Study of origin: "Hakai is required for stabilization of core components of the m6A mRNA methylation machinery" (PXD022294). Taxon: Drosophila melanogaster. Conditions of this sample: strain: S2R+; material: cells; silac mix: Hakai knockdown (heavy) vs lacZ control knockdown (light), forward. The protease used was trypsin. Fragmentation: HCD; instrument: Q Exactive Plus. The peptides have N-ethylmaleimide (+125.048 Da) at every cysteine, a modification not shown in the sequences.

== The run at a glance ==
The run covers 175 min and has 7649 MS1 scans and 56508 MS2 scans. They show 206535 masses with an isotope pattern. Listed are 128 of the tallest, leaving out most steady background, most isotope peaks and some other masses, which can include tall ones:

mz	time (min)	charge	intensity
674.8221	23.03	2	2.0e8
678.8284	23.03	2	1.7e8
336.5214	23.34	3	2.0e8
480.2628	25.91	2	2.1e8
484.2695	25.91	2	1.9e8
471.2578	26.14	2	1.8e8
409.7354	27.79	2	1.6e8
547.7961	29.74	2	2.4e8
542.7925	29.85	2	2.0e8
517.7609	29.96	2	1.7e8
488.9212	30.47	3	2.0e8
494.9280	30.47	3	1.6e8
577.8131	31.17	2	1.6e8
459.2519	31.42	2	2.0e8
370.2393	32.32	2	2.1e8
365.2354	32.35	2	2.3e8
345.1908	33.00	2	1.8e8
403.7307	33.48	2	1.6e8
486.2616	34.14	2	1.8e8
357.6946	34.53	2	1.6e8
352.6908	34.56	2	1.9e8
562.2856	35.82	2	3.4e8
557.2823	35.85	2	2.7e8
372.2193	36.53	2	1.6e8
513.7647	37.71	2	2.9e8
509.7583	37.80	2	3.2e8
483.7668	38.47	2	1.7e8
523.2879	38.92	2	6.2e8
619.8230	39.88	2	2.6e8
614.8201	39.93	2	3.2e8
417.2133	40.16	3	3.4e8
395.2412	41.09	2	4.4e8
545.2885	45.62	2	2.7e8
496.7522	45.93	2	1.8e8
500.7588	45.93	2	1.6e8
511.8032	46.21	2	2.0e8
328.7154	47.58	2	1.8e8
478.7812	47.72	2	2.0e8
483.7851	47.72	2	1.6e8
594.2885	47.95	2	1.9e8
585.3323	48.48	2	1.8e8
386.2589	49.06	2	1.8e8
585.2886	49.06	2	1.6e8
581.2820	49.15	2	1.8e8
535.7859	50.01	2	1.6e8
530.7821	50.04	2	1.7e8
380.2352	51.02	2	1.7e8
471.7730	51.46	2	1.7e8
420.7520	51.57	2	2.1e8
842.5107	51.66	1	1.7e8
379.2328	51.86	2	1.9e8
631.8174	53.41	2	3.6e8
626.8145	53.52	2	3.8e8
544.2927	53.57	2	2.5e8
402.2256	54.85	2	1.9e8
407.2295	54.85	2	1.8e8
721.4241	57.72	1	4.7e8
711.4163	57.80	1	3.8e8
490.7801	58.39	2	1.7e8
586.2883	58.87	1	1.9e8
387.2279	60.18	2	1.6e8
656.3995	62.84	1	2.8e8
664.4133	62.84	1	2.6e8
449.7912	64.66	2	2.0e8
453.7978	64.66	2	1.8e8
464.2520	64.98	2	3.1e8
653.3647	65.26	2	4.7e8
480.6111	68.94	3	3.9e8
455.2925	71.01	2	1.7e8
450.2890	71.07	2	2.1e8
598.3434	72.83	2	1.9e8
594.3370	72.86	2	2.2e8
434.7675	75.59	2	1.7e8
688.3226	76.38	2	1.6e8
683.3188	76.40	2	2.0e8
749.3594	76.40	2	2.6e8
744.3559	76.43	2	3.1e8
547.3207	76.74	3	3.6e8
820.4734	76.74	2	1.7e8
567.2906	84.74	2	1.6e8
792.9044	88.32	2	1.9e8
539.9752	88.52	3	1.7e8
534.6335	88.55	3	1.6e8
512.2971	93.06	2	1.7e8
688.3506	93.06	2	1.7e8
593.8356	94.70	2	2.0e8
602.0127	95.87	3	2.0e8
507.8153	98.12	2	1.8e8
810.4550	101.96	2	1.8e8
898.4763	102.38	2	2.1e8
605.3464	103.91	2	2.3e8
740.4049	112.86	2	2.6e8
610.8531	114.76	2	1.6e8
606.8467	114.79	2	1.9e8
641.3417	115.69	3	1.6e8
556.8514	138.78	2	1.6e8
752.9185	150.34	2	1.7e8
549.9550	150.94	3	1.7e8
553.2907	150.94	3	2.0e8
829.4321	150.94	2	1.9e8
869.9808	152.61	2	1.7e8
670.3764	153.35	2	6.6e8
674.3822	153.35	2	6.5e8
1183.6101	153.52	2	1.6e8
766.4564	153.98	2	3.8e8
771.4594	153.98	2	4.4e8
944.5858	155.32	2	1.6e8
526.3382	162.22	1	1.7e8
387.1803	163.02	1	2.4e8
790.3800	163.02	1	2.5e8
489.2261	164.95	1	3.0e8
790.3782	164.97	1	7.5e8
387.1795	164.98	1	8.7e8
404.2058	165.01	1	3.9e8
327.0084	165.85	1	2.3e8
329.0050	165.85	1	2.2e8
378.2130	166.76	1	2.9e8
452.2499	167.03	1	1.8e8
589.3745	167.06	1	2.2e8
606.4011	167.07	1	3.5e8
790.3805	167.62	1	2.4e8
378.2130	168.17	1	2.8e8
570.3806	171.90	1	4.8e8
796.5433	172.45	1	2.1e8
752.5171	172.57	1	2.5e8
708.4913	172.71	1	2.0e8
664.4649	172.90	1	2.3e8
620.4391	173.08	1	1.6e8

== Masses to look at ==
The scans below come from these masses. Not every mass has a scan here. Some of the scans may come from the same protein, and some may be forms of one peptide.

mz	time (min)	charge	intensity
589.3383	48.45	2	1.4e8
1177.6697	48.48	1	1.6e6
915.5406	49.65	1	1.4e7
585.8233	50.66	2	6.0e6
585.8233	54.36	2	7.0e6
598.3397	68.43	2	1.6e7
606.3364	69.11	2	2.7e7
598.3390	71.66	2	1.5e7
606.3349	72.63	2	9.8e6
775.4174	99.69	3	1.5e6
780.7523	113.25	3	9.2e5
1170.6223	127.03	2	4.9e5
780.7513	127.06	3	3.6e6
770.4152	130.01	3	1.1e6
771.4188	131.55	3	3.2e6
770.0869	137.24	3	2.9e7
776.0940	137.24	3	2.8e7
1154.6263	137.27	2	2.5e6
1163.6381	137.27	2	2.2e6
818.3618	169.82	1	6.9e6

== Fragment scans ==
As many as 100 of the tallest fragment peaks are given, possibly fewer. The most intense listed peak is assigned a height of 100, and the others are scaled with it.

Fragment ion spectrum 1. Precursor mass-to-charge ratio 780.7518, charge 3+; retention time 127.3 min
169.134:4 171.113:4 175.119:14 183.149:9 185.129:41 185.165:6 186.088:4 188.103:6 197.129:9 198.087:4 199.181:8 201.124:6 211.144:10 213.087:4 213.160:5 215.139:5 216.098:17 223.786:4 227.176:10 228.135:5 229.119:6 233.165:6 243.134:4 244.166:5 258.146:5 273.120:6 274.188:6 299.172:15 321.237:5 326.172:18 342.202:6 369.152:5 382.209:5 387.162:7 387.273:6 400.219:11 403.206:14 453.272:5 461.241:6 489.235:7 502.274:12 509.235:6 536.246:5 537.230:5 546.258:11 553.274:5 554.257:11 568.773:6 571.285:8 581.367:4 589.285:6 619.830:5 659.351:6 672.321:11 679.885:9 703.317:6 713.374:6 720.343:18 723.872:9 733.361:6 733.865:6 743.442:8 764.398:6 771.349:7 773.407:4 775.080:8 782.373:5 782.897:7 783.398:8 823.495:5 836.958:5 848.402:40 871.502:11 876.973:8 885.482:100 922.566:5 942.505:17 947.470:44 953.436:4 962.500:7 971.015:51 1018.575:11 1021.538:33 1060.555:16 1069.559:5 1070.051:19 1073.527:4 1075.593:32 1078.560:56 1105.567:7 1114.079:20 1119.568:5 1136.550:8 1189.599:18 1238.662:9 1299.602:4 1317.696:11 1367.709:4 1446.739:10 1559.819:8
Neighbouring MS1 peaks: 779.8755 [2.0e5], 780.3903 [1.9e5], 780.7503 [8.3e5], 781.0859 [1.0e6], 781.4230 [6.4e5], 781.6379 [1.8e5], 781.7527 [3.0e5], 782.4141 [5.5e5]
Best candidate: LANTGNPIIEKEIVQW(+31.99)VNNR
Chance of being right: 90%
Ion assignments:
| m/z | ion |
|---|---|
| 175.119 | y1 |
| 183.149 | internal PI-CO |
| 185.129 | b2 |
| 185.165 | internal IV-CO |
| 186.088 | internal AN |
| 188.103 | internal NT-CO |
| 198.087 | internal NT-H2O |
| 199.181 | internal II-CO |
| 211.144 | internal PI |
| 213.160 | internal IV |
| 215.139 | internal IE-CO |
| 216.098 | internal NT |
| 227.176 | internal II |
| 228.135 | internal VQ |
| 243.134 | internal IE |
| 258.146 | internal EK |
| 273.120 | internal NTG |
| 299.172 | b3 |
| 342.202 | internal EIV |
| 382.209 | b4-H2O |
| 387.162 | internal NTGN |
| 400.219 | b4 |
| 403.206 | y3 |
| 453.272 | internal PIIE |
| 502.274 | y4 |
| 553.274 | b6-H2O |
| 554.257 | b6-NH3 |
| 571.285 | b6 |
| 581.367 | internal PIIEK |
| 659.351 | y10++ |
| 703.317 | y5-NH3 |
| 720.343 | y5 |
| 723.872 | y11++ |
| 764.398 | b8-NH3 |
| 775.080 | p-NH3+++ |
| 836.958 | y13++ |
| 848.402 | y6 |
| 876.973 | y14-NH3++ |
| 885.482 | y14++ |
| 942.505 | y15++ |
| 947.470 | y7 |
| 962.500 | y16-NH3++ |
| 971.015 | y16++ |
| 1021.538 | y17++ |
| 1060.555 | y8 |
| 1069.559 | y18-H2O++ |
| 1070.051 | y18-NH3++ |
| 1078.560 | y18++ |
| 1105.567 | y19-NH3++ |
| 1114.079 | y19++ |
| 1189.599 | y9 |
| 1317.696 | y10 |
| 1446.739 | y11 |
| 1559.819 | y12 |

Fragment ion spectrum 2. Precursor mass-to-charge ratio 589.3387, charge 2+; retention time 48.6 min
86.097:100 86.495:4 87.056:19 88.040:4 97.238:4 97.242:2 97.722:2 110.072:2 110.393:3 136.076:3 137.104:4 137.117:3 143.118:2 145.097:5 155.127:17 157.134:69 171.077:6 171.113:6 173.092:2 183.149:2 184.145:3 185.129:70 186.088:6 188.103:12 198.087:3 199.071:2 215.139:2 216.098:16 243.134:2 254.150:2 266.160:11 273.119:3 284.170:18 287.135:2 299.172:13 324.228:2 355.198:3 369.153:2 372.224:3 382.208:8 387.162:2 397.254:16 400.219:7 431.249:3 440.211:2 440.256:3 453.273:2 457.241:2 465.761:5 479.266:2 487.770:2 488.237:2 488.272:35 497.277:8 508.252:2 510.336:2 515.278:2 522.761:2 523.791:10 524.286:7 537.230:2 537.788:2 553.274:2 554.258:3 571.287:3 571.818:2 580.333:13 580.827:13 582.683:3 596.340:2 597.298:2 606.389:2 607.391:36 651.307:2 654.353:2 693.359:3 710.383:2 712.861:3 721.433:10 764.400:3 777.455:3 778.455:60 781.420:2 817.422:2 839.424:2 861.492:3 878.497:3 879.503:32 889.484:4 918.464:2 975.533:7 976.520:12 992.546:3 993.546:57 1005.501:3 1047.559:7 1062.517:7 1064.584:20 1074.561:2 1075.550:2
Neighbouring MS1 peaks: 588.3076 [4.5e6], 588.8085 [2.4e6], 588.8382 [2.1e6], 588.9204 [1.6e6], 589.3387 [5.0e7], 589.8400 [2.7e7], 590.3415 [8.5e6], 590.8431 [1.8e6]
Against scan 1, the neutral mass is about 1162.57 Da lighter. Shared peaks include scan 1's b2, b3, b4 and b6. Shifted by that mass, divided by the ion's charge: scan 1's y10 to 155.127 (y1 here), y11 to 284.170 (y2 here), y12 to 397.254 (y3 here), y17++ to 440.256 (y8++ here), y18++ to 497.277 (y9++ here).
Best candidate: LANTGNPIIEK(+8.01)
Chance of being right: 99%
Ion assignments:
| m/z | ion |
|---|---|
| 86.097 | L/I immonium |
| 87.056 | N immonium |
| 137.117 | y1-H2O |
| 155.127 | y1 |
| 157.134 | a2 |
| 185.129 | b2 |
| 186.088 | internal AN |
| 188.103 | internal NT-CO |
| 198.087 | internal NT-H2O |
| 215.139 | internal IE-CO |
| 216.098 | internal NT |
| 243.134 | internal IE |
| 266.160 | y2-H2O |
| 273.119 | internal NTG |
| 284.170 | y2 |
| 287.135 | internal ANT |
| 299.172 | b3 |
| 324.228 | internal PII |
| 372.224 | a4 |
| 382.208 | b4-H2O |
| 387.162 | internal NTGN |
| 397.254 | y3 |
| 400.219 | b4 |
| 431.249 | y8-H2O++ |
| 440.211 | b5-NH3 |
| 440.256 | y8++ |
| 453.273 | internal PIIE |
| 457.241 | b5 |
| 488.272 | y9-H2O++ |
| 497.277 | y9++ |
| 510.336 | y4 |
| 523.791 | y10-H2O++ |
| 524.286 | y10-NH3++ |
| 553.274 | b6-H2O |
| 554.258 | b6-NH3 |
| 571.287 | b6 |
| 580.333 | p-H2O++ |
| 580.827 | p-NH3++ |
| 607.391 | y5 |
| 651.307 | b7-NH3 |
| 721.433 | y6 |
| 764.400 | b8-NH3 |
| 778.455 | y7 |
| 781.420 | b8 |
| 861.492 | y8-H2O |
| 879.503 | y8 |
| 975.533 | y9-H2O |
| 976.520 | y9-NH3 |
| 993.546 | y9 |
| 1047.559 | y10-NH3 |
| 1064.584 | y10 |

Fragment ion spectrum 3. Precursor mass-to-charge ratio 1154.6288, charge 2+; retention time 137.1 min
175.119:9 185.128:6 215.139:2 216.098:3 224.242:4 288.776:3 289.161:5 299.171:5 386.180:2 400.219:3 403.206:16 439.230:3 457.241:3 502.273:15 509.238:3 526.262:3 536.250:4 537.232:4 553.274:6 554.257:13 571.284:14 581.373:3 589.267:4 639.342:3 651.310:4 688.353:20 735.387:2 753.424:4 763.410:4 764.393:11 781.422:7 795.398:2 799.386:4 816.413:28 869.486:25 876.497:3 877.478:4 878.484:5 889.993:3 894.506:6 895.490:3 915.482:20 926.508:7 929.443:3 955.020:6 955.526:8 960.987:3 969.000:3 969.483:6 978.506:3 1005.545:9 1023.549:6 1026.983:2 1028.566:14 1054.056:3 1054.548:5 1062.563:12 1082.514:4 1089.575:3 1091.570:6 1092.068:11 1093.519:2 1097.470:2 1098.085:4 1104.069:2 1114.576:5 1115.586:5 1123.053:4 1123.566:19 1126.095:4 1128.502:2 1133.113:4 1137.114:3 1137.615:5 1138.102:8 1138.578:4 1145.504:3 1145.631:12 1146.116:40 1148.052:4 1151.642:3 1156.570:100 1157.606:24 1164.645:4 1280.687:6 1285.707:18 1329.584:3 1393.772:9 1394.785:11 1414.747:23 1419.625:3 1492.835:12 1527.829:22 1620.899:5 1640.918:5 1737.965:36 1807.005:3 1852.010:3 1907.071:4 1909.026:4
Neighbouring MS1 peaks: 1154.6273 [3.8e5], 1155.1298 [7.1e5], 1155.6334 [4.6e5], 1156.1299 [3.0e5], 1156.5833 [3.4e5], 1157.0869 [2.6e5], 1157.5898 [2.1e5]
Against scan 1, the neutral mass is about 31.99 Da lighter. Recurring here: that scan's b2, b3, b4, b6, y1, y3 and y4. Moved by the same mass: scan 1's y5 to 688.353, y6 to 816.413, y7 to 915.482, y8 to 1028.566, y9 to 1157.606.
Best candidate: LANTGNPIIEKEIVQWVNNR
Chance of being right: 99%
Ion assignments:
| m/z | ion |
|---|---|
| 175.119 | y1 |
| 185.128 | b2 |
| 216.098 | internal NT |
| 289.161 | y2 |
| 299.171 | b3 |
| 386.180 | y3-NH3 |
| 400.219 | b4 |
| 403.206 | y3 |
| 439.230 | b5-H2O |
| 457.241 | b5 |
| 502.273 | y4 |
| 553.274 | b6-H2O |
| 554.257 | b6-NH3 |
| 571.284 | b6 |
| 651.310 | b7-NH3 |
| 688.353 | y5 |
| 753.424 | a8 |
| 763.410 | b8-H2O |
| 764.393 | b8-NH3 |
| 781.422 | b8 |
| 799.386 | y6-NH3 |
| 816.413 | y6 |
| 869.486 | y14++ |
| 876.497 | b9-H2O |
| 877.478 | b9-NH3 |
| 894.506 | b9 |
| 915.482 | y7 |
| 926.508 | y15++ |
| 955.020 | y16++ |
| 955.526 | y16++ isotope |
| 1005.545 | y17++ |
| 1023.549 | b10 |
| 1028.566 | y8 |
| 1054.056 | y18-NH3++ |
| 1054.548 | y18-NH3++ isotope |
| 1062.563 | y18++ |
| 1089.575 | y19-NH3++ |
| 1098.085 | y19++ |
| 1145.631 | p-H2O++ |
| 1146.116 | p-NH3++ |
| 1151.642 | b11 |
| 1157.606 | y9 |
| 1280.687 | b12 |
| 1285.707 | y10 |
| 1393.772 | b13 |
| 1394.785 | b13 isotope |
| 1414.747 | y11 |
| 1492.835 | b14 |
| 1527.829 | y12 |
| 1620.899 | b15 |
| 1640.918 | y13 |
| 1737.965 | y14 |
| 1852.010 | y15 |
| 1909.026 | y16 |

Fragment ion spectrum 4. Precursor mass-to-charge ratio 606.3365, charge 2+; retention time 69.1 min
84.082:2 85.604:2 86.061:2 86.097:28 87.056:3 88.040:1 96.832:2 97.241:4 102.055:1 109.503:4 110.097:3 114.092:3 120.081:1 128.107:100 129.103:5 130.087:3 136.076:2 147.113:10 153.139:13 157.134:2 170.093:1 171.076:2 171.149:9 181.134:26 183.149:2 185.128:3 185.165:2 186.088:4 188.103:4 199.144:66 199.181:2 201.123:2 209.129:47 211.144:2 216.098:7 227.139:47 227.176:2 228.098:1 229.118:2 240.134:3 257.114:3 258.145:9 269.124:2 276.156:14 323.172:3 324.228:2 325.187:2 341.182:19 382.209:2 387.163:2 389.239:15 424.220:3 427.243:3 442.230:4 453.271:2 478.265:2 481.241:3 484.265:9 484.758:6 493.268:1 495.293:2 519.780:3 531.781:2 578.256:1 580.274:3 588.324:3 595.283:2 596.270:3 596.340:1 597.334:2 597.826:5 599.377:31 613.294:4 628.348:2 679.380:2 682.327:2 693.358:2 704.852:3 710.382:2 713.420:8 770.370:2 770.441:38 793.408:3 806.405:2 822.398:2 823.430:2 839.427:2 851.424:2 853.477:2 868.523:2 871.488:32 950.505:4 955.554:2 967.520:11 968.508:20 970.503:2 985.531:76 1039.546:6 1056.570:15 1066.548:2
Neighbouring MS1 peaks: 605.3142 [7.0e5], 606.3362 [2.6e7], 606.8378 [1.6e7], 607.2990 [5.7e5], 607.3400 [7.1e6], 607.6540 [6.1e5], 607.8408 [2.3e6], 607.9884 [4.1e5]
Best candidate: (+42.01)-LANTGNPIIEK
Chance of being right: 50%
Ion assignments:
| m/z | ion |
|---|---|
| 84.082 | K-NH3 immonium |
| 86.097 | L/I immonium |
| 87.056 | N immonium |
| 102.055 | E immonium |
| 128.107 | a1 |
| 129.103 | y1-H2O |
| 130.087 | y1-NH3 |
| 147.113 | y1 |
| 183.149 | internal PI-CO |
| 186.088 | internal AN |
| 188.103 | internal NT-CO |
| 199.144 | a2 |
| 199.181 | internal II-CO |
| 209.129 | b2-H2O |
| 211.144 | internal PI |
| 216.098 | internal NT |
| 227.139 | b2 |
| 227.176 | internal II |
| 258.145 | y2-H2O |
| 269.124 | internal GNP |
| 276.156 | y2 |
| 323.172 | b3-H2O |
| 324.228 | internal PII |
| 325.187 | internal NPI |
| 341.182 | b3 |
| 382.209 | internal GNPI |
| 387.163 | internal NTGN |
| 389.239 | y3 |
| 424.220 | b4-H2O |
| 427.243 | y8-H2O++ |
| 442.230 | b4 |
| 453.271 | internal PIIE |
| 481.241 | b5-H2O |
| 484.265 | y9-H2O++ |
| 484.758 | y9-NH3++ |
| 493.268 | y9++ |
| 519.780 | y10-H2O++ |
| 595.283 | b6-H2O |
| 596.270 | b6-NH3 |
| 597.334 | p-H2O++ |
| 597.826 | p-NH3++ |
| 599.377 | y5 |
| 613.294 | b6 |
| 713.420 | y6 |
| 770.441 | y7 |
| 806.405 | b8-NH3 |
| 823.430 | b8 |
| 853.477 | y8-H2O |
| 871.488 | y8 |
| 967.520 | y9-H2O |
| 968.508 | y9-NH3 |
| 985.531 | y9 |
| 1039.546 | y10-NH3 |
| 1056.570 | y10 |

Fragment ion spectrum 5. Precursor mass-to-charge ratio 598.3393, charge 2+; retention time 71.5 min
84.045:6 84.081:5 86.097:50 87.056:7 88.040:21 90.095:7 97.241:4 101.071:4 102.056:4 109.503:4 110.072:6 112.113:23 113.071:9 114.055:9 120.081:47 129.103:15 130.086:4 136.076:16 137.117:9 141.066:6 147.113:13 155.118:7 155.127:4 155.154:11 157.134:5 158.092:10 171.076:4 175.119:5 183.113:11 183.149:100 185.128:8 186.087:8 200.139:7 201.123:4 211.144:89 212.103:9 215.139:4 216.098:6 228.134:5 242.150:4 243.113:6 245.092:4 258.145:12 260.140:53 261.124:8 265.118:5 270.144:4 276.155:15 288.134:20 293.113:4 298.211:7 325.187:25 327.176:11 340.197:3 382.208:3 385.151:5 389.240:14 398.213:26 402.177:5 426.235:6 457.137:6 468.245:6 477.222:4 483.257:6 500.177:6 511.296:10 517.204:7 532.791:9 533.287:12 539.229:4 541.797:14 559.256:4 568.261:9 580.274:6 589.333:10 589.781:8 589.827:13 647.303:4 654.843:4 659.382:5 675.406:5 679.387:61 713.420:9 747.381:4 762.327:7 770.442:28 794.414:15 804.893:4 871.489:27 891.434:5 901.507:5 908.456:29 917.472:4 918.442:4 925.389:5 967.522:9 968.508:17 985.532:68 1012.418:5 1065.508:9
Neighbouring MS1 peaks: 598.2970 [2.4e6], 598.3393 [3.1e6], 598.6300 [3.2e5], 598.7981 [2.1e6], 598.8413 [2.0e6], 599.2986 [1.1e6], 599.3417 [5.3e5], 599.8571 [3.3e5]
Best candidate: (+26.02)-LANTGNPIIEK
Chance of being right: 50%
Ion assignments:
| m/z | ion |
|---|---|
| 84.045 | E-H2O immonium |
| 84.081 | K-NH3 immonium |
| 86.097 | L/I immonium |
| 87.056 | N immonium |
| 102.056 | E immonium |
| 112.113 | a1 |
| 129.103 | y1-H2O |
| 130.086 | y1-NH3 |
| 147.113 | y1 |
| 158.092 | internal AN-CO |
| 183.149 | a2 |
| 186.087 | internal AN |
| 211.144 | b2 |
| 212.103 | internal NP |
| 216.098 | internal NT |
| 258.145 | y2-H2O |
| 276.155 | y2 |
| 325.187 | b3 |
| 382.208 | internal GNPI |
| 389.240 | y3 |
| 426.235 | b4 |
| 483.257 | b5 |
| 580.274 | b6-NH3 |
| 589.333 | p-H2O++ |
| 589.827 | p-NH3++ |
| 713.420 | y6 |
| 770.442 | y7 |
| 871.489 | y8 |
| 967.522 | y9-H2O |
| 968.508 | y9-NH3 |
| 985.532 | y9 |

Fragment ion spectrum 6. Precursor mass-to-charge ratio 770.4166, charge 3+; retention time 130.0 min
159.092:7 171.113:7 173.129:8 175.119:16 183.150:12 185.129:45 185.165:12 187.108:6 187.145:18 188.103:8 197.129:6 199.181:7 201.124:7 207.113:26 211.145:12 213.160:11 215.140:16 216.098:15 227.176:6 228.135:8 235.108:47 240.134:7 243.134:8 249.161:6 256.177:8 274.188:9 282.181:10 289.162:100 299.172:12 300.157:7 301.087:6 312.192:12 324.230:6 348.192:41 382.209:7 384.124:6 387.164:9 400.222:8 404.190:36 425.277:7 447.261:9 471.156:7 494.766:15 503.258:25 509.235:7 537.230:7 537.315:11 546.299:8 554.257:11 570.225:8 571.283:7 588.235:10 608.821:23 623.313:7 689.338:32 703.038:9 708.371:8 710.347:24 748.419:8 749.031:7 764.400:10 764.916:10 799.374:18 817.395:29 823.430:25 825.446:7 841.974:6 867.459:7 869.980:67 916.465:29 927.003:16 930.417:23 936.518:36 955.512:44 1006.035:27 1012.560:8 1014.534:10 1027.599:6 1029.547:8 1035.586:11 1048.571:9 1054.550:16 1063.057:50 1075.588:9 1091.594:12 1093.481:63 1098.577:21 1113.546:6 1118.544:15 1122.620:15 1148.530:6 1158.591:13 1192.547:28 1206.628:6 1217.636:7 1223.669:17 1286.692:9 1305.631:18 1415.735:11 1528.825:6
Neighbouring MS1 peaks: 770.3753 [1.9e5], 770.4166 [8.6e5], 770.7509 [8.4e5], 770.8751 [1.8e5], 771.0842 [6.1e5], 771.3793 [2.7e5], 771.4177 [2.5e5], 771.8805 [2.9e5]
Relative to scan 3, the neutral mass is about 0.98 Da heavier. Shared peaks include that scan's b2, b3, b4, b6, y1 and y2. Moved by the same mass: scan 3's y3 to 404.190, y4 to 503.258, y5 to 689.338, y6 to 817.395, y7 to 916.465.
Best candidate: LANTGNPIIEKEIVQWVN(+0.98)NR
Chance of being right: 95%
Ion assignments:
| m/z | ion |
|---|---|
| 159.092 | W immonium |
| 175.119 | y1 |
| 183.150 | internal PI-CO |
| 185.129 | b2 |
| 185.165 | internal IV-CO |
| 188.103 | internal NT-CO |
| 199.181 | internal II-CO |
| 211.145 | internal PI |
| 213.160 | internal IV |
| 215.140 | internal IE-CO |
| 216.098 | internal NT |
| 227.176 | internal II |
| 228.135 | internal VQ |
| 243.134 | internal IE |
| 289.162 | y2 |
| 299.172 | b3 |
| 324.230 | internal PII |
| 382.209 | b4-H2O |
| 387.164 | y3-NH3 |
| 400.222 | b4 |
| 404.190 | y3 |
| 503.258 | y4 |
| 554.257 | b6-NH3 |
| 571.283 | b6 |
| 689.338 | y5 |
| 708.371 | y11++ |
| 764.916 | y12++ |
| 817.395 | y6 |
| 869.980 | y14++ |
| 916.465 | y7 |
| 927.003 | y15++ |
| 955.512 | y16++ |
| 1006.035 | y17++ |
| 1029.547 | y8 |
| 1054.550 | y18-NH3++ |
| 1063.057 | y18++ |
| 1098.577 | y19++ |
| 1158.591 | y9 |
| 1286.692 | y10 |
| 1415.735 | y11 |
| 1528.825 | y12 |

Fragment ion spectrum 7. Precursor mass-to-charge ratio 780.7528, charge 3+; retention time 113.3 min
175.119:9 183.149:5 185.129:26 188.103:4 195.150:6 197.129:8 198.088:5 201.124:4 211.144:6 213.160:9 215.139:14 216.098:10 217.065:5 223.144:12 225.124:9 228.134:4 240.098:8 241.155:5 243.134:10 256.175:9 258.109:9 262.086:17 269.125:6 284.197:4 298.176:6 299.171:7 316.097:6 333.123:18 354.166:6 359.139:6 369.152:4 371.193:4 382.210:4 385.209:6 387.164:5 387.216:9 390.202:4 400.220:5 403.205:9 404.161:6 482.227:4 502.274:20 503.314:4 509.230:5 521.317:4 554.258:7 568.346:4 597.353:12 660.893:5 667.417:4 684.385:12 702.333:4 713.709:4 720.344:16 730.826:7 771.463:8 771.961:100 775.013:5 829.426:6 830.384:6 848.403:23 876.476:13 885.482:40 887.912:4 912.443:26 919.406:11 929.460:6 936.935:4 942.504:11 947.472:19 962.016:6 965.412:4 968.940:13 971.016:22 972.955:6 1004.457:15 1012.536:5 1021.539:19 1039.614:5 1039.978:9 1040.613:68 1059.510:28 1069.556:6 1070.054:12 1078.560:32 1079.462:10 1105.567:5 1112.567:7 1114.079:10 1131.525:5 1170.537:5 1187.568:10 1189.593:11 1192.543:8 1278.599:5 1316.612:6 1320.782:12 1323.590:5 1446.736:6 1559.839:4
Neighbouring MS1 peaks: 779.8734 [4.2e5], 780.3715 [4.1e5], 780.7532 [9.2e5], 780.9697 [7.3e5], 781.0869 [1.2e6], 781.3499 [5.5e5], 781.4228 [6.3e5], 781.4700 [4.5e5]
Same precursor as scan 1, but 14 min earlier. Recurring here: that scan's y9, y11, y14++, y15++, y16++, y17++, y18++ and y19++.
Best candidate: LANTGNPIIEKEIVQW(+31.99)VNNR
Chance of being right: 90%
Ion assignments:
| m/z | ion |
|---|---|
| 175.119 | y1 |
| 185.129 | b2 |
| 269.125 | internal GNP |
| 299.171 | b3 |
| 382.210 | b4-H2O |
| 387.164 | internal NTGN |
| 400.220 | b4 |
| 403.205 | y3 |
| 502.274 | y4 |
| 554.258 | b6-NH3 |
| 720.344 | y5 |
| 848.403 | y6 |
| 885.482 | y14++ |
| 942.504 | y15++ |
| 947.472 | y7 |
| 962.016 | y16-H2O++ |
| 971.016 | y16++ |
| 1012.536 | y17-H2O++ |
| 1021.539 | y17++ |
| 1069.556 | y18-H2O++ |
| 1070.054 | y18-NH3++ |
| 1078.560 | y18++ |
| 1105.567 | y19-NH3++ |
| 1114.079 | y19++ |
| 1189.593 | y9 |
| 1446.736 | y11 |

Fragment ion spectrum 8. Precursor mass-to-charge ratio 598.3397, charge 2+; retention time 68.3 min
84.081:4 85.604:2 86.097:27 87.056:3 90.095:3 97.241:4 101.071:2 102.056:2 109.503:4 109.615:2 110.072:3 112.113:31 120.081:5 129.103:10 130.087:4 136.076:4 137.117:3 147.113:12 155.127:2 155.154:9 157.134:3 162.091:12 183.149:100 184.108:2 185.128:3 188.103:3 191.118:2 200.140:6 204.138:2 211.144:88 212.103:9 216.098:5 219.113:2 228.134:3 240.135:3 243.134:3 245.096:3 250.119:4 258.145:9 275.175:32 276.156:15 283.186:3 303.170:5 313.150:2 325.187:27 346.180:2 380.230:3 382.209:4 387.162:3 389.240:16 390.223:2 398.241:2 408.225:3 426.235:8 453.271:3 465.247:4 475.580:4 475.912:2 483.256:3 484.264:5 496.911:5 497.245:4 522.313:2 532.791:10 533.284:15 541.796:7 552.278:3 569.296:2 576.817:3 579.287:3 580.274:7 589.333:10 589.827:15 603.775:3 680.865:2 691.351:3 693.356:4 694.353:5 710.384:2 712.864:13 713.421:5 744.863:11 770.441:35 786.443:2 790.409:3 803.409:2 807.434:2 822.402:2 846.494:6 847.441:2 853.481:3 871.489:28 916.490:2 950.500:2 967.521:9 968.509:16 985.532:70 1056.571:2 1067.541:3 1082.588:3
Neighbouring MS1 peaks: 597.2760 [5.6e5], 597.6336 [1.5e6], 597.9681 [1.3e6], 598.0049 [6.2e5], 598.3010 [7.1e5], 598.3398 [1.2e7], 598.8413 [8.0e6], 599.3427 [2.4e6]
Best candidate: (+26.02)-LANTGNPIIEK
Chance of being right: 35%
Ion assignments:
| m/z | ion |
|---|---|
| 84.081 | K-NH3 immonium |
| 86.097 | L/I immonium |
| 87.056 | N immonium |
| 102.056 | E immonium |
| 112.113 | a1 |
| 129.103 | y1-H2O |
| 130.087 | y1-NH3 |
| 147.113 | y1 |
| 183.149 | a2 |
| 184.108 | internal NP-CO |
| 188.103 | internal NT-CO |
| 211.144 | b2 |
| 212.103 | internal NP |
| 216.098 | internal NT |
| 243.134 | internal IE |
| 258.145 | y2-H2O |
| 276.156 | y2 |
| 325.187 | b3 |
| 382.209 | internal GNPI |
| 387.162 | internal NTGN |
| 389.240 | y3 |
| 398.241 | a4 |
| 408.225 | b4-H2O |
| 426.235 | b4 |
| 453.271 | internal PIIE |
| 465.247 | b5-H2O |
| 483.256 | b5 |
| 484.264 | y9-H2O++ |
| 579.287 | b6-H2O |
| 580.274 | b6-NH3 |
| 589.333 | p-H2O++ |
| 589.827 | p-NH3++ |
| 694.353 | b7 |
| 713.421 | y6 |
| 770.441 | y7 |
| 790.409 | b8-NH3 |
| 807.434 | b8 |
| 853.481 | y8-H2O |
| 871.489 | y8 |
| 967.521 | y9-H2O |
| 968.509 | y9-NH3 |
| 985.532 | y9 |
| 1056.571 | y10 |

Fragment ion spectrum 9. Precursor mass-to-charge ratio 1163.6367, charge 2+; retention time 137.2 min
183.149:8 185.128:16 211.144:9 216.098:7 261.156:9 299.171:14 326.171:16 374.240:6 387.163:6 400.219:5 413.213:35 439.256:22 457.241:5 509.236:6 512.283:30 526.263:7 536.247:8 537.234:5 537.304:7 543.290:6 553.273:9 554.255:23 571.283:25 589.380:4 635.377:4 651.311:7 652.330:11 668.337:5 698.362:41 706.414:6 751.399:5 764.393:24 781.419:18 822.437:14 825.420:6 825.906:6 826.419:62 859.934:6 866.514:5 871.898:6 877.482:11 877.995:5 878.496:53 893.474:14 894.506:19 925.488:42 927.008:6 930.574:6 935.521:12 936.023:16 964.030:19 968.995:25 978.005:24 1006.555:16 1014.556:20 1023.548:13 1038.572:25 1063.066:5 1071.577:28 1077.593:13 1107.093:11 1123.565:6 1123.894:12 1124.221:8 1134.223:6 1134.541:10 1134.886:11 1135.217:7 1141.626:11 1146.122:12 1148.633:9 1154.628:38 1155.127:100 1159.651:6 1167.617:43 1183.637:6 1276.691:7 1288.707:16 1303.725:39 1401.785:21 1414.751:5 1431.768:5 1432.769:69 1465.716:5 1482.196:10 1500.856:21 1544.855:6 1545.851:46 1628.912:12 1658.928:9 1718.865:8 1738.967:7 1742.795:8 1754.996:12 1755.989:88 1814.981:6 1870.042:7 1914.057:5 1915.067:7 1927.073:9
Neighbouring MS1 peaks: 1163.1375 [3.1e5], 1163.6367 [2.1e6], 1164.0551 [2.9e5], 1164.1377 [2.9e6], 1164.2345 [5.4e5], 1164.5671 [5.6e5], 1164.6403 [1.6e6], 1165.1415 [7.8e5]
Relative to scan 3, the neutral mass is about 18.02 Da heavier. The peaks in common include that scan's b2, b3, b4, b5, b6, b8, b9 and b10. Moved by the same mass: scan 3's y10 to 1303.725, y11 to 1432.769, y12 to 1545.851, y13 to 1658.928, y14 to 1755.989.
Best candidate: LANTGNPIIEK(+8.01)EIVQWVNNR(+10.01)
Chance of being right: 99%
Ion assignments:
| m/z | ion |
|---|---|
| 183.149 | internal PI-CO |
| 185.128 | b2 |
| 211.144 | internal PI |
| 216.098 | internal NT |
| 299.171 | b3 |
| 387.163 | internal NTGN |
| 400.219 | b4 |
| 413.213 | y3 |
| 457.241 | b5 |
| 512.283 | y4 |
| 543.290 | a6 |
| 553.273 | b6-H2O |
| 554.255 | b6-NH3 |
| 571.283 | b6 |
| 589.380 | internal PIIEK(+8.01) |
| 651.311 | b7-NH3 |
| 668.337 | b7 |
| 698.362 | y5 |
| 764.393 | b8-NH3 |
| 781.419 | b8 |
| 826.419 | y6 |
| 866.514 | a9 |
| 877.482 | b9-NH3 |
| 878.496 | y14++ |
| 894.506 | b9 |
| 925.488 | y7 |
| 927.008 | y15-NH3++ |
| 935.521 | y15++ |
| 936.023 | y15++ isotope |
| 964.030 | y16++ |
| 1014.556 | b18++ |
| 1023.548 | b10 |
| 1038.572 | y8 |
| 1063.066 | b19-NH3++ |
| 1071.577 | b19++ |
| 1107.093 | y19++ |
| 1154.628 | p-H2O++ |
| 1155.127 | p-NH3++ |
| 1159.651 | b11 |
| 1167.617 | y9 |
| 1288.707 | b12 |
| 1303.725 | y10 |
| 1401.785 | b13 |
| 1414.751 | y11-H2O |
| 1432.769 | y11 |
| 1500.856 | b14 |
| 1545.851 | y12 |
| 1628.912 | b15 |
| 1658.928 | y13 |
| 1738.967 | y14-NH3 |
| 1755.989 | y14 |
| 1814.981 | b16 |
| 1870.042 | y15 |
| 1914.057 | b17 |
| 1915.067 | b17 isotope |

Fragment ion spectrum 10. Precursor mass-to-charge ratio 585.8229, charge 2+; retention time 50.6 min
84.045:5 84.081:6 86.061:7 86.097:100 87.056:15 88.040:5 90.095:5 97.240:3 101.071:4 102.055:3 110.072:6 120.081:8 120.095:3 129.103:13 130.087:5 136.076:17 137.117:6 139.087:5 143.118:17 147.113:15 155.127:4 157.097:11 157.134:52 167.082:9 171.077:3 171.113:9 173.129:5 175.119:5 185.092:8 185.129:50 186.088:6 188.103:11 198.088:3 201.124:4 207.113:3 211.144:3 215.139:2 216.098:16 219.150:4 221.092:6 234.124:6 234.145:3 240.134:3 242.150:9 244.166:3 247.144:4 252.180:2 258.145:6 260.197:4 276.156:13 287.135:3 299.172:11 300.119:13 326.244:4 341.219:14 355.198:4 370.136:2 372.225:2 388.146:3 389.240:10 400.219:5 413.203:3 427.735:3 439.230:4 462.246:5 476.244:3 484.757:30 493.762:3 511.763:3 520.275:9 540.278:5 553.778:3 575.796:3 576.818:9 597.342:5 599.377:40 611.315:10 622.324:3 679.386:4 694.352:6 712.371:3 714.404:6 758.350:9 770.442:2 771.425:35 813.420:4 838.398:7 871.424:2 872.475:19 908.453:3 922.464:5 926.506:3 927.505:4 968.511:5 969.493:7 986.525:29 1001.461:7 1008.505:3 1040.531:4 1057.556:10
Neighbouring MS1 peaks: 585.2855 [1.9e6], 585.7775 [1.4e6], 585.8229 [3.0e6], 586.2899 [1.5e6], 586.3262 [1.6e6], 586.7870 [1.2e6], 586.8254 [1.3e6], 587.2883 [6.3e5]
Compared with scan 6, the neutral mass is about 1138.60 Da lighter. Recurring here: scan 6's b2, b3 and b4. Moved by the same mass, divided by the ion's charge: that scan's y18++ to 493.762 (y9++ here).
Best candidate: LANTGN(+0.98)PIIEK
Chance of being right: 99%
Ion assignments:
| m/z | ion |
|---|---|
| 84.045 | E-H2O immonium |
| 84.081 | K-NH3 immonium |
| 86.097 | L/I immonium |
| 87.056 | N immonium |
| 102.055 | E immonium |
| 129.103 | y1-H2O |
| 130.087 | y1-NH3 |
| 147.113 | y1 |
| 157.134 | a2 |
| 185.129 | b2 |
| 186.088 | internal AN |
| 188.103 | internal NT-CO |
| 198.088 | internal NT-H2O |
| 211.144 | internal PI |
| 216.098 | internal NT |
| 258.145 | y2-H2O |
| 276.156 | y2 |
| 287.135 | internal ANT |
| 299.172 | b3 |
| 372.225 | a4 |
| 388.146 | internal NTGN(+0.98) |
| 389.240 | y3 |
| 400.219 | b4 |
| 427.735 | y8-H2O++ |
| 439.230 | b5-H2O |
| 484.757 | y9-H2O++ |
| 493.762 | y9++ |
| 520.275 | y10-H2O++ |
| 576.818 | p-H2O++ |
| 599.377 | y5 |
| 714.404 | y6 |
| 771.425 | y7 |
| 872.475 | y8 |
| 968.511 | y9-H2O |
| 969.493 | y9-NH3 |
| 986.525 | y9 |
| 1040.531 | y10-NH3 |
| 1057.556 | y10 |

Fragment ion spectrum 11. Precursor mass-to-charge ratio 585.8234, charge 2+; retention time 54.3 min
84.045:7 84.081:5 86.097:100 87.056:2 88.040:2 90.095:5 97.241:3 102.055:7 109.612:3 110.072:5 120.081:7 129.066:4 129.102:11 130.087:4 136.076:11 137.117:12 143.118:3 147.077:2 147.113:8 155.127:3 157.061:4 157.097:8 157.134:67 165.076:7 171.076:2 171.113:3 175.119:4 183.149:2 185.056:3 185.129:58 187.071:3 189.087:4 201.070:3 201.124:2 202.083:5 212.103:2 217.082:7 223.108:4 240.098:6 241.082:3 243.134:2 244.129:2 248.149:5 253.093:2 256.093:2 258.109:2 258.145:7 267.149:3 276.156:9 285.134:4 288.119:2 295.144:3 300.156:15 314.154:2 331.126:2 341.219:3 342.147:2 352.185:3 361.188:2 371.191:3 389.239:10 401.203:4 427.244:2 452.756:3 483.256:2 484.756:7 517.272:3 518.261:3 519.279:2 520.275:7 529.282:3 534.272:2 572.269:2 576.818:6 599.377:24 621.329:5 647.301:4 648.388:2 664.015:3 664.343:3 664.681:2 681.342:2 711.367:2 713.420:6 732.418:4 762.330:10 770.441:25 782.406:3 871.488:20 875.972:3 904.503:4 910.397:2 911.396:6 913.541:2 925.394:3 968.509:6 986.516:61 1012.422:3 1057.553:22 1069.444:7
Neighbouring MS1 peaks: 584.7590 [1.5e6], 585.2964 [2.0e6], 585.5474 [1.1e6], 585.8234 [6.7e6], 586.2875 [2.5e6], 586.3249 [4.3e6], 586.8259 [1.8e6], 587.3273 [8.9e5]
The same precursor as scan 10, but 4 min later. A modification may sit on another residue here, which would move the fragments between the two sites. Shared peaks include scan 10's b2, y1, y2, y3, y5, y9 and y10.
Best candidate: LAN(+0.98)TGNPIIEK
Chance of being right: 99%
Ion assignments:
| m/z | ion |
|---|---|
| 84.045 | E-H2O immonium |
| 84.081 | K-NH3 immonium |
| 86.097 | L/I immonium |
| 87.056 | N immonium |
| 102.055 | E immonium |
| 129.102 | y1-H2O |
| 130.087 | y1-NH3 |
| 147.113 | y1 |
| 157.134 | a2 |
| 185.129 | b2 |
| 187.071 | internal AN(+0.98) |
| 189.087 | internal N(+0.98)T-CO |
| 212.103 | internal NP |
| 217.082 | internal N(+0.98)T |
| 243.134 | internal IE |
| 258.145 | y2-H2O |
| 276.156 | y2 |
| 288.119 | internal AN(+0.98)T |
| 300.156 | b3 |
| 389.239 | y3 |
| 401.203 | b4 |
| 427.244 | y8-H2O++ |
| 484.756 | y9-H2O++ |
| 520.275 | y10-H2O++ |
| 529.282 | y10++ |
| 572.269 | b6 |
| 576.818 | p-H2O++ |
| 599.377 | y5 |
| 713.420 | y6 |
| 770.441 | y7 |
| 782.406 | b8 |
| 871.488 | y8 |
| 968.509 | y9-H2O |
| 986.516 | y9 |
| 1057.553 | y10 |

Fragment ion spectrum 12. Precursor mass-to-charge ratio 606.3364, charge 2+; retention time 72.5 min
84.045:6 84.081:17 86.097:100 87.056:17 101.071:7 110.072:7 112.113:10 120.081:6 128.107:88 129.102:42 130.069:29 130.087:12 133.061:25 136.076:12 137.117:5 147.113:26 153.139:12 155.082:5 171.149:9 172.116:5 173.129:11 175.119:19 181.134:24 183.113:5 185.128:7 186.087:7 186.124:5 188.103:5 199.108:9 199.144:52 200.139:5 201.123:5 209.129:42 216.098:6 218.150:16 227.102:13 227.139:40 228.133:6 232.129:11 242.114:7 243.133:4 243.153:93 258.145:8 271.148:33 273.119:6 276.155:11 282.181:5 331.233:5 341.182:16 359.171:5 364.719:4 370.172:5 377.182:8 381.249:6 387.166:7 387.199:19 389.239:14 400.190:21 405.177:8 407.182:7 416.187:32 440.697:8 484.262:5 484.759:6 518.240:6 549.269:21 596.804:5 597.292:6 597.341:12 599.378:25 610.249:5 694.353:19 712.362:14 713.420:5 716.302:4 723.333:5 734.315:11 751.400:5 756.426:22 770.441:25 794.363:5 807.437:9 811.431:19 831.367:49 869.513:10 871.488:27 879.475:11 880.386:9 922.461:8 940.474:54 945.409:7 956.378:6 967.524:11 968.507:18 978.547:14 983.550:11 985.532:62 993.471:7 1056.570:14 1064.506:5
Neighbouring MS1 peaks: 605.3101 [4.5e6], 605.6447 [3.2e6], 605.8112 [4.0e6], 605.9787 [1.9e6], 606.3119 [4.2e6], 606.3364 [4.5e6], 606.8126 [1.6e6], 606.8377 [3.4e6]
Relative to scan 11, this peptide measures about 41.03 Da heavier. Shared peaks include that scan's y1, y2, y3, y5, y6, y7 and y8. Shifted by that mass: scan 11's b3 to 341.182.
Best candidate: (+42.01)-LANTGNPIIEK
Chance of being right: 80%
Ion assignments:
| m/z | ion |
|---|---|
| 84.045 | E-H2O immonium |
| 84.081 | K-NH3 immonium |
| 86.097 | L/I immonium |
| 87.056 | N immonium |
| 128.107 | a1 |
| 129.102 | y1-H2O |
| 130.087 | y1-NH3 |
| 147.113 | y1 |
| 199.144 | a2 |
| 209.129 | b2-H2O |
| 227.139 | b2 |
| 258.145 | y2-H2O |
| 273.119 | internal NTG |
| 276.155 | y2 |
| 341.182 | b3 |
| 370.172 | internal TGNP |
| 389.239 | y3 |
| 484.262 | y9-H2O++ |
| 484.759 | y9-NH3++ |
| 599.378 | y5 |
| 713.420 | y6 |
| 770.441 | y7 |
| 871.488 | y8 |
| 967.524 | y9-H2O |
| 968.507 | y9-NH3 |
| 985.532 | y9 |
| 1056.570 | y10 |

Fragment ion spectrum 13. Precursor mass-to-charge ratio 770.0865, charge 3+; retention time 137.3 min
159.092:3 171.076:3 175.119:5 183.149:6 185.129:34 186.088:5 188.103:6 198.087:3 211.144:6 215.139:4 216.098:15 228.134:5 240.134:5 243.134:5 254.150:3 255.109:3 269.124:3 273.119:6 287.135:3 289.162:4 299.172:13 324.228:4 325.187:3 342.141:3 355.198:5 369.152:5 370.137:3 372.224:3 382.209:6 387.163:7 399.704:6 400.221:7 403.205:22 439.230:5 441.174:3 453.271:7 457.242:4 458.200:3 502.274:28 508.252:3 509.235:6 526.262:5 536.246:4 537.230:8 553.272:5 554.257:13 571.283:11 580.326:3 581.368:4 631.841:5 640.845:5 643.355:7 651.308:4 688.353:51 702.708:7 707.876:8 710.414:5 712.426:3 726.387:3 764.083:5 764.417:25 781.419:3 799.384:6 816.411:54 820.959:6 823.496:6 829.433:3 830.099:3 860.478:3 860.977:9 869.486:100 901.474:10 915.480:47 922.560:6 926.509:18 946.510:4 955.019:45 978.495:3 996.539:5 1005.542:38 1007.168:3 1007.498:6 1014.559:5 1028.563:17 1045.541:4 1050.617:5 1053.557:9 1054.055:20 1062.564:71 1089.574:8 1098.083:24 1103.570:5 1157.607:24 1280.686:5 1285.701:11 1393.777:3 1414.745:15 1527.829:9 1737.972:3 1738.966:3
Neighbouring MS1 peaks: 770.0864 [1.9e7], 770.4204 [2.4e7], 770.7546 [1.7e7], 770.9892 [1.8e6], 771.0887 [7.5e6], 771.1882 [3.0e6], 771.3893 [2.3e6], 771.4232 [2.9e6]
The same neutral mass as scan 3, at another charge and at about the same time. Recurring here: that scan's y12, y14, y14++, y15++, y16++, y17++, y18++ and y19++.
Best candidate: LANTGNPIIEKEIVQWVNNR
Chance of being right: 99%
Ion assignments:
| m/z | ion |
|---|---|
| 159.092 | W immonium |
| 175.119 | y1 |
| 183.149 | internal PI-CO |
| 185.129 | b2 |
| 186.088 | internal AN |
| 188.103 | internal NT-CO |
| 198.087 | internal NT-H2O |
| 211.144 | internal PI |
| 215.139 | internal IE-CO |
| 216.098 | internal NT |
| 228.134 | internal VQ |
| 243.134 | internal IE |
| 255.109 | internal NTG-H2O |
| 269.124 | internal GNP |
| 273.119 | internal NTG |
| 287.135 | internal ANT |
| 289.162 | y2 |
| 299.172 | b3 |
| 324.228 | internal PII |
| 325.187 | internal NPI |
| 372.224 | a4 |
| 382.209 | b4-H2O |
| 387.163 | internal NTGN |
| 400.221 | b4 |
| 403.205 | y3 |
| 439.230 | b5-H2O |
| 453.271 | internal PIIE |
| 457.242 | b5 |
| 502.274 | y4 |
| 553.272 | b6-H2O |
| 554.257 | b6-NH3 |
| 571.283 | b6 |
| 581.368 | internal PIIEK |
| 631.841 | b12-H2O++ |
| 640.845 | b12++ |
| 643.355 | y10++ |
| 651.308 | b7-NH3 |
| 688.353 | y5 |
| 707.876 | y11++ |
| 710.414 | internal PIIEKE |
| 764.083 | p-H2O+++ |
| 764.417 | y12++ |
| 781.419 | b8 |
| 799.384 | y6-NH3 |
| 816.411 | y6 |
| 820.959 | y13++ |
| 860.478 | y14-H2O++ |
| 860.977 | y14-NH3++ |
| 869.486 | y14++ |
| 915.480 | y7 |
| 926.509 | y15++ |
| 946.510 | y16-NH3++ |
| 955.019 | y16++ |
| 996.539 | y17-H2O++ |
| 1005.542 | y17++ |
| 1028.563 | y8 |
| 1053.557 | y18-H2O++ |
| 1054.055 | y18-NH3++ |
| 1062.564 | y18++ |
| 1089.574 | y19-NH3++ |
| 1098.083 | y19++ |
| 1157.607 | y9 |
| 1280.686 | b12 |
| 1285.701 | y10 |
| 1393.777 | b13 |
| 1414.745 | y11 |
| 1527.829 | y12 |
| 1737.972 | y14 |
| 1738.966 | y14 isotope |

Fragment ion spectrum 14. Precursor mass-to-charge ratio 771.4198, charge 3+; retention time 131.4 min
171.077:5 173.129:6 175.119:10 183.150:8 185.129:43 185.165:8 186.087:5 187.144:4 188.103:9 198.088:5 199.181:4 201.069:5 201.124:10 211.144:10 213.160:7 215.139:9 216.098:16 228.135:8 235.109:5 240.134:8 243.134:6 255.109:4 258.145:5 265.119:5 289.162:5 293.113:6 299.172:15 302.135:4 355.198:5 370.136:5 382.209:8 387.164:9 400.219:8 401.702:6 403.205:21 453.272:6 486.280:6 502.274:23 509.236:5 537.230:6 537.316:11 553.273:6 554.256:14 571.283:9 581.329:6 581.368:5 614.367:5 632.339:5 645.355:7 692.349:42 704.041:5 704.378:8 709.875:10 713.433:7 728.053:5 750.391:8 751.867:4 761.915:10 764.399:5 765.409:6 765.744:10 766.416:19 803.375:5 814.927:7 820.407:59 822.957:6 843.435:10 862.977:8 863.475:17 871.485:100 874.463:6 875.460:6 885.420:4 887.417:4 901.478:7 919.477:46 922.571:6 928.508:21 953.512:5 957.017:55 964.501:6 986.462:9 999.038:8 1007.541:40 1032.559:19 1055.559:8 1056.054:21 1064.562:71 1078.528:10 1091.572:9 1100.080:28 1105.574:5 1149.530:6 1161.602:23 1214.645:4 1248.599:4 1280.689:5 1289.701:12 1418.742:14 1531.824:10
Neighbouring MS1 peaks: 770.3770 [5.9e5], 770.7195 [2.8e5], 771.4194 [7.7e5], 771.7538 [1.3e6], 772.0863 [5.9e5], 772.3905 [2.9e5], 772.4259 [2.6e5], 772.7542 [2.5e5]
Relative to scan 3, the neutral mass is about 3.99 Da heavier. The peaks in common include scan 3's b3, b4, b6, b12, y1, y2, y3 and y4. Moved by the same mass: that scan's y5 to 692.349, y6 to 820.407, y7 to 919.477, y8 to 1032.559, y9 to 1161.602.
Best candidate: LANTGNPIIEKEIVQW(+3.99)VNNR
Chance of being right: 90%
Ion assignments:
| m/z | ion |
|---|---|
| 175.119 | y1 |
| 183.150 | internal PI-CO |
| 185.129 | b2 |
| 185.165 | internal IV-CO |
| 186.087 | internal AN |
| 188.103 | internal NT-CO |
| 198.088 | internal NT-H2O |
| 211.144 | internal PI |
| 213.160 | internal IV |
| 215.139 | internal IE-CO |
| 216.098 | internal NT |
| 228.135 | internal VQ |
| 240.134 | internal EK-H2O |
| 243.134 | internal IE |
| 258.145 | internal EK |
| 289.162 | y2 |
| 299.172 | b3 |
| 382.209 | b4-H2O |
| 387.164 | internal NTGN |
| 400.219 | b4 |
| 403.205 | y3 |
| 453.272 | internal PIIE |
| 502.274 | y4 |
| 553.273 | b6-H2O |
| 554.256 | b6-NH3 |
| 571.283 | b6 |
| 581.368 | internal PIIEK |
| 632.339 | b12-NH3++ |
| 645.355 | y10++ |
| 692.349 | y5 |
| 709.875 | y11++ |
| 764.399 | b8-NH3 |
| 765.409 | p-H2O+++ |
| 765.744 | p-NH3+++ |
| 766.416 | y12++ |
| 803.375 | y6-NH3 |
| 820.407 | y6 |
| 822.957 | y13++ |
| 862.977 | y14-NH3++ |
| 871.485 | y14++ |
| 919.477 | y7 |
| 928.508 | y15++ |
| 957.017 | y16++ |
| 1007.541 | y17++ |
| 1032.559 | y8 |
| 1055.559 | y18-H2O++ |
| 1056.054 | y18-NH3++ |
| 1064.562 | y18++ |
| 1091.572 | y19-NH3++ |
| 1100.080 | y19++ |
| 1161.602 | y9 |
| 1280.689 | b12 |
| 1289.701 | y10 |
| 1418.742 | y11 |
| 1531.824 | y12 |

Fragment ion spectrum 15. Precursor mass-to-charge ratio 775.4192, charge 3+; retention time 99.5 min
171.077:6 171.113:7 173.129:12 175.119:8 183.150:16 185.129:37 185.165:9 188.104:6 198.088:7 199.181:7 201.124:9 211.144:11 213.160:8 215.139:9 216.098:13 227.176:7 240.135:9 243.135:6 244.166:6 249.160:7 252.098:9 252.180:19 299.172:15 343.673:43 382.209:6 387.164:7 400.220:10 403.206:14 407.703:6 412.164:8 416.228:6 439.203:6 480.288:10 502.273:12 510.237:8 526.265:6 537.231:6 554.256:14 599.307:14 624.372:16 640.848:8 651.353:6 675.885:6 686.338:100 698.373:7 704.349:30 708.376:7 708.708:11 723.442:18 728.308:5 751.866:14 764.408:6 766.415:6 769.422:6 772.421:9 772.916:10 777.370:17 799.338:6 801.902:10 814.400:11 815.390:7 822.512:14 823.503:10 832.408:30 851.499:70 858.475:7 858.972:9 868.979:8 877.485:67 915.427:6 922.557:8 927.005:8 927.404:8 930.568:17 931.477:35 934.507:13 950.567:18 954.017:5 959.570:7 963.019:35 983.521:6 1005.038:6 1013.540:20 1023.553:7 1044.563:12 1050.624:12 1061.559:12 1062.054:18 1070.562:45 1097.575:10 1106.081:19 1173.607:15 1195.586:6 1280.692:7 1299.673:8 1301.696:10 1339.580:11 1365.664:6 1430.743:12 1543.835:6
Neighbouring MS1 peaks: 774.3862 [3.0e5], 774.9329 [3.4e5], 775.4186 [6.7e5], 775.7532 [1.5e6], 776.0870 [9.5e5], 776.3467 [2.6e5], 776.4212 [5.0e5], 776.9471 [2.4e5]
Against scan 3, the neutral mass is about 15.99 Da heavier. The peaks in common include scan 3's b2, b3, b4, b10, b12, y1, y3 and y4. Moved by the same mass: that scan's y5 to 704.349, y6 to 832.408, y7 to 931.477, y8 to 1044.563, y9 to 1173.607.
Best candidate: LANTGNPIIEKEIVQW(+15.99)VNNR
Chance of being right: 90%
Ion assignments:
| m/z | ion |
|---|---|
| 175.119 | y1 |
| 183.150 | internal PI-CO |
| 185.129 | b2 |
| 185.165 | internal IV-CO |
| 188.104 | internal NT-CO |
| 198.088 | internal NT-H2O |
| 199.181 | internal II-CO |
| 211.144 | internal PI |
| 213.160 | internal IV |
| 215.139 | internal IE-CO |
| 216.098 | internal NT |
| 227.176 | internal II |
| 243.135 | internal IE |
| 299.172 | b3 |
| 382.209 | b4-H2O |
| 387.164 | internal NTGN |
| 400.220 | b4 |
| 403.206 | y3 |
| 502.273 | y4 |
| 554.256 | b6-NH3 |
| 640.848 | b12++ |
| 651.353 | y10++ |
| 704.349 | y5 |
| 769.422 | p-H2O+++ |
| 772.421 | y12++ |
| 772.916 | y12++ isotope |
| 832.408 | y6 |
| 868.979 | y14-NH3++ |
| 877.485 | y14++ |
| 931.477 | y7 |
| 934.507 | y15++ |
| 954.017 | y16-H2O++ |
| 963.019 | y16++ |
| 1005.038 | y17-NH3++ |
| 1013.540 | y17++ |
| 1023.553 | b10 |
| 1044.563 | y8 |
| 1061.559 | y18-H2O++ |
| 1062.054 | y18-NH3++ |
| 1070.562 | y18++ |
| 1097.575 | y19-NH3++ |
| 1106.081 | y19++ |
| 1173.607 | y9 |
| 1280.692 | b12 |
| 1301.696 | y10 |
| 1430.743 | y11 |
| 1543.835 | y12 |

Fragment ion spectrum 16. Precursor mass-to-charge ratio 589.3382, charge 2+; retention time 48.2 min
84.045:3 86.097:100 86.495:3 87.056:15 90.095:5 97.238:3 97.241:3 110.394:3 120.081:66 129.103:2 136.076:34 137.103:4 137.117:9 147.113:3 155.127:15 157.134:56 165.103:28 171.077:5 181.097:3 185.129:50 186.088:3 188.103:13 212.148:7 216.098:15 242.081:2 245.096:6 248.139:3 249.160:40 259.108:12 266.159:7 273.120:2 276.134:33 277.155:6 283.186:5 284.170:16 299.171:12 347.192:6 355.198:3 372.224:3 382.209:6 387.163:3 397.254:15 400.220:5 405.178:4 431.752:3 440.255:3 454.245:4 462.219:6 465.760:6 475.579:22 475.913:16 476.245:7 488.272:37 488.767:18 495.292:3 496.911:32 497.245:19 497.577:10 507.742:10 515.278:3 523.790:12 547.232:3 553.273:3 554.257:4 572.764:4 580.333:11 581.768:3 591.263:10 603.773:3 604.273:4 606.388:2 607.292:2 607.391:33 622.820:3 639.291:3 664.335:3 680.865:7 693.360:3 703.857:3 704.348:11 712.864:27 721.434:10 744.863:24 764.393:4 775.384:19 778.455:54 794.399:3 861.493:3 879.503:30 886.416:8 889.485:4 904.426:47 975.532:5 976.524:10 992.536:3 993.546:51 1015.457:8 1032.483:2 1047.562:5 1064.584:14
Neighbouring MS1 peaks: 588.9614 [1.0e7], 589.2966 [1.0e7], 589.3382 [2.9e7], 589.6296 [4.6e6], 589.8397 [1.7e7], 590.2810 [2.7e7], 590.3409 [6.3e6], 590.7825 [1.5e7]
Same precursor as scan 2 and at about the same time. The peaks in common include that scan's y3, y5, y6, y7, y8, y8++, y9 and y10.
Best candidate: LANTGNPIIEK(+8.01)
Chance of being right: 99%
Ion assignments:
| m/z | ion |
|---|---|
| 84.045 | E-H2O immonium |
| 86.097 | L/I immonium |
| 87.056 | N immonium |
| 137.117 | y1-H2O |
| 155.127 | y1 |
| 157.134 | a2 |
| 185.129 | b2 |
| 186.088 | internal AN |
| 188.103 | internal NT-CO |
| 216.098 | internal NT |
| 266.159 | y2-H2O |
| 273.120 | internal NTG |
| 284.170 | y2 |
| 299.171 | b3 |
| 372.224 | a4 |
| 382.209 | b4-H2O |
| 387.163 | internal NTGN |
| 397.254 | y3 |
| 400.220 | b4 |
| 440.255 | y8++ |
| 488.272 | y9-H2O++ |
| 488.767 | y9-NH3++ |
| 523.790 | y10-H2O++ |
| 553.273 | b6-H2O |
| 554.257 | b6-NH3 |
| 580.333 | p-H2O++ |
| 607.391 | y5 |
| 721.434 | y6 |
| 764.393 | b8-NH3 |
| 778.455 | y7 |
| 861.493 | y8-H2O |
| 879.503 | y8 |
| 975.532 | y9-H2O |
| 976.524 | y9-NH3 |
| 993.546 | y9 |
| 1047.562 | y10-NH3 |
| 1064.584 | y10 |

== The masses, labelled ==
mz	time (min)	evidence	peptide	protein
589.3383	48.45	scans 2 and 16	LANTGNPIIEK(+8.01)	Fim
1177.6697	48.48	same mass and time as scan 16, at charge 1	LANTGNPIIEK(+8.01)	Fim
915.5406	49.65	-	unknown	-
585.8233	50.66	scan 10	LANTGN(+0.98)PIIEK	Fim
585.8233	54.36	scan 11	LAN(+0.98)TGNPIIEK	Fim
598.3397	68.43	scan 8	(+26.02)-LANTGNPIIEK (only a guess)	Fim, if the peptide is right
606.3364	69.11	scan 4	(+42.01)-LANTGNPIIEK (only a guess)	Fim, if the peptide is right
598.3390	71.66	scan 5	(+26.02)-LANTGNPIIEK (only a guess)	Fim, if the peptide is right
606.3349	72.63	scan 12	(+42.01)-LANTGNPIIEK (uncertain)	Fim, if the peptide is right
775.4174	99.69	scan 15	LANTGNPIIEKEIVQW(+15.99)VNNR	Fim
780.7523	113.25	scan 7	LANTGNPIIEKEIVQW(+31.99)VNNR	Fim
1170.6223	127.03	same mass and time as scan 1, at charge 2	LANTGNPIIEKEIVQW(+31.99)VNNR	Fim
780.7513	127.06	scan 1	LANTGNPIIEKEIVQW(+31.99)VNNR	Fim
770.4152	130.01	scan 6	LANTGNPIIEKEIVQWVN(+0.98)NR	Fim
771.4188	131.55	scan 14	LANTGNPIIEKEIVQW(+3.99)VNNR	Fim
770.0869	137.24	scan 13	LANTGNPIIEKEIVQWVNNR	Fim
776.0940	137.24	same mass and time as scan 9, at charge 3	LANTGNPIIEK(+8.01)EIVQWVNNR(+10.01)	Fim
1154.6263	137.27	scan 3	LANTGNPIIEKEIVQWVNNR	Fim
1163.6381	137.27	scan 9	LANTGNPIIEK(+8.01)EIVQWVNNR(+10.01)	Fim
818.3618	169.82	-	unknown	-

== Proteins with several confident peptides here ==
- Scans 1, 2, 3, 6, 7, 9, 10, 11, 13, 14, 15 and 16: 2 peptides of Fimbrin (Fim, O61604). These scans cover residues 506-525 of its 640 residues. Scans 4, 5, 8 and 12 may belong here too.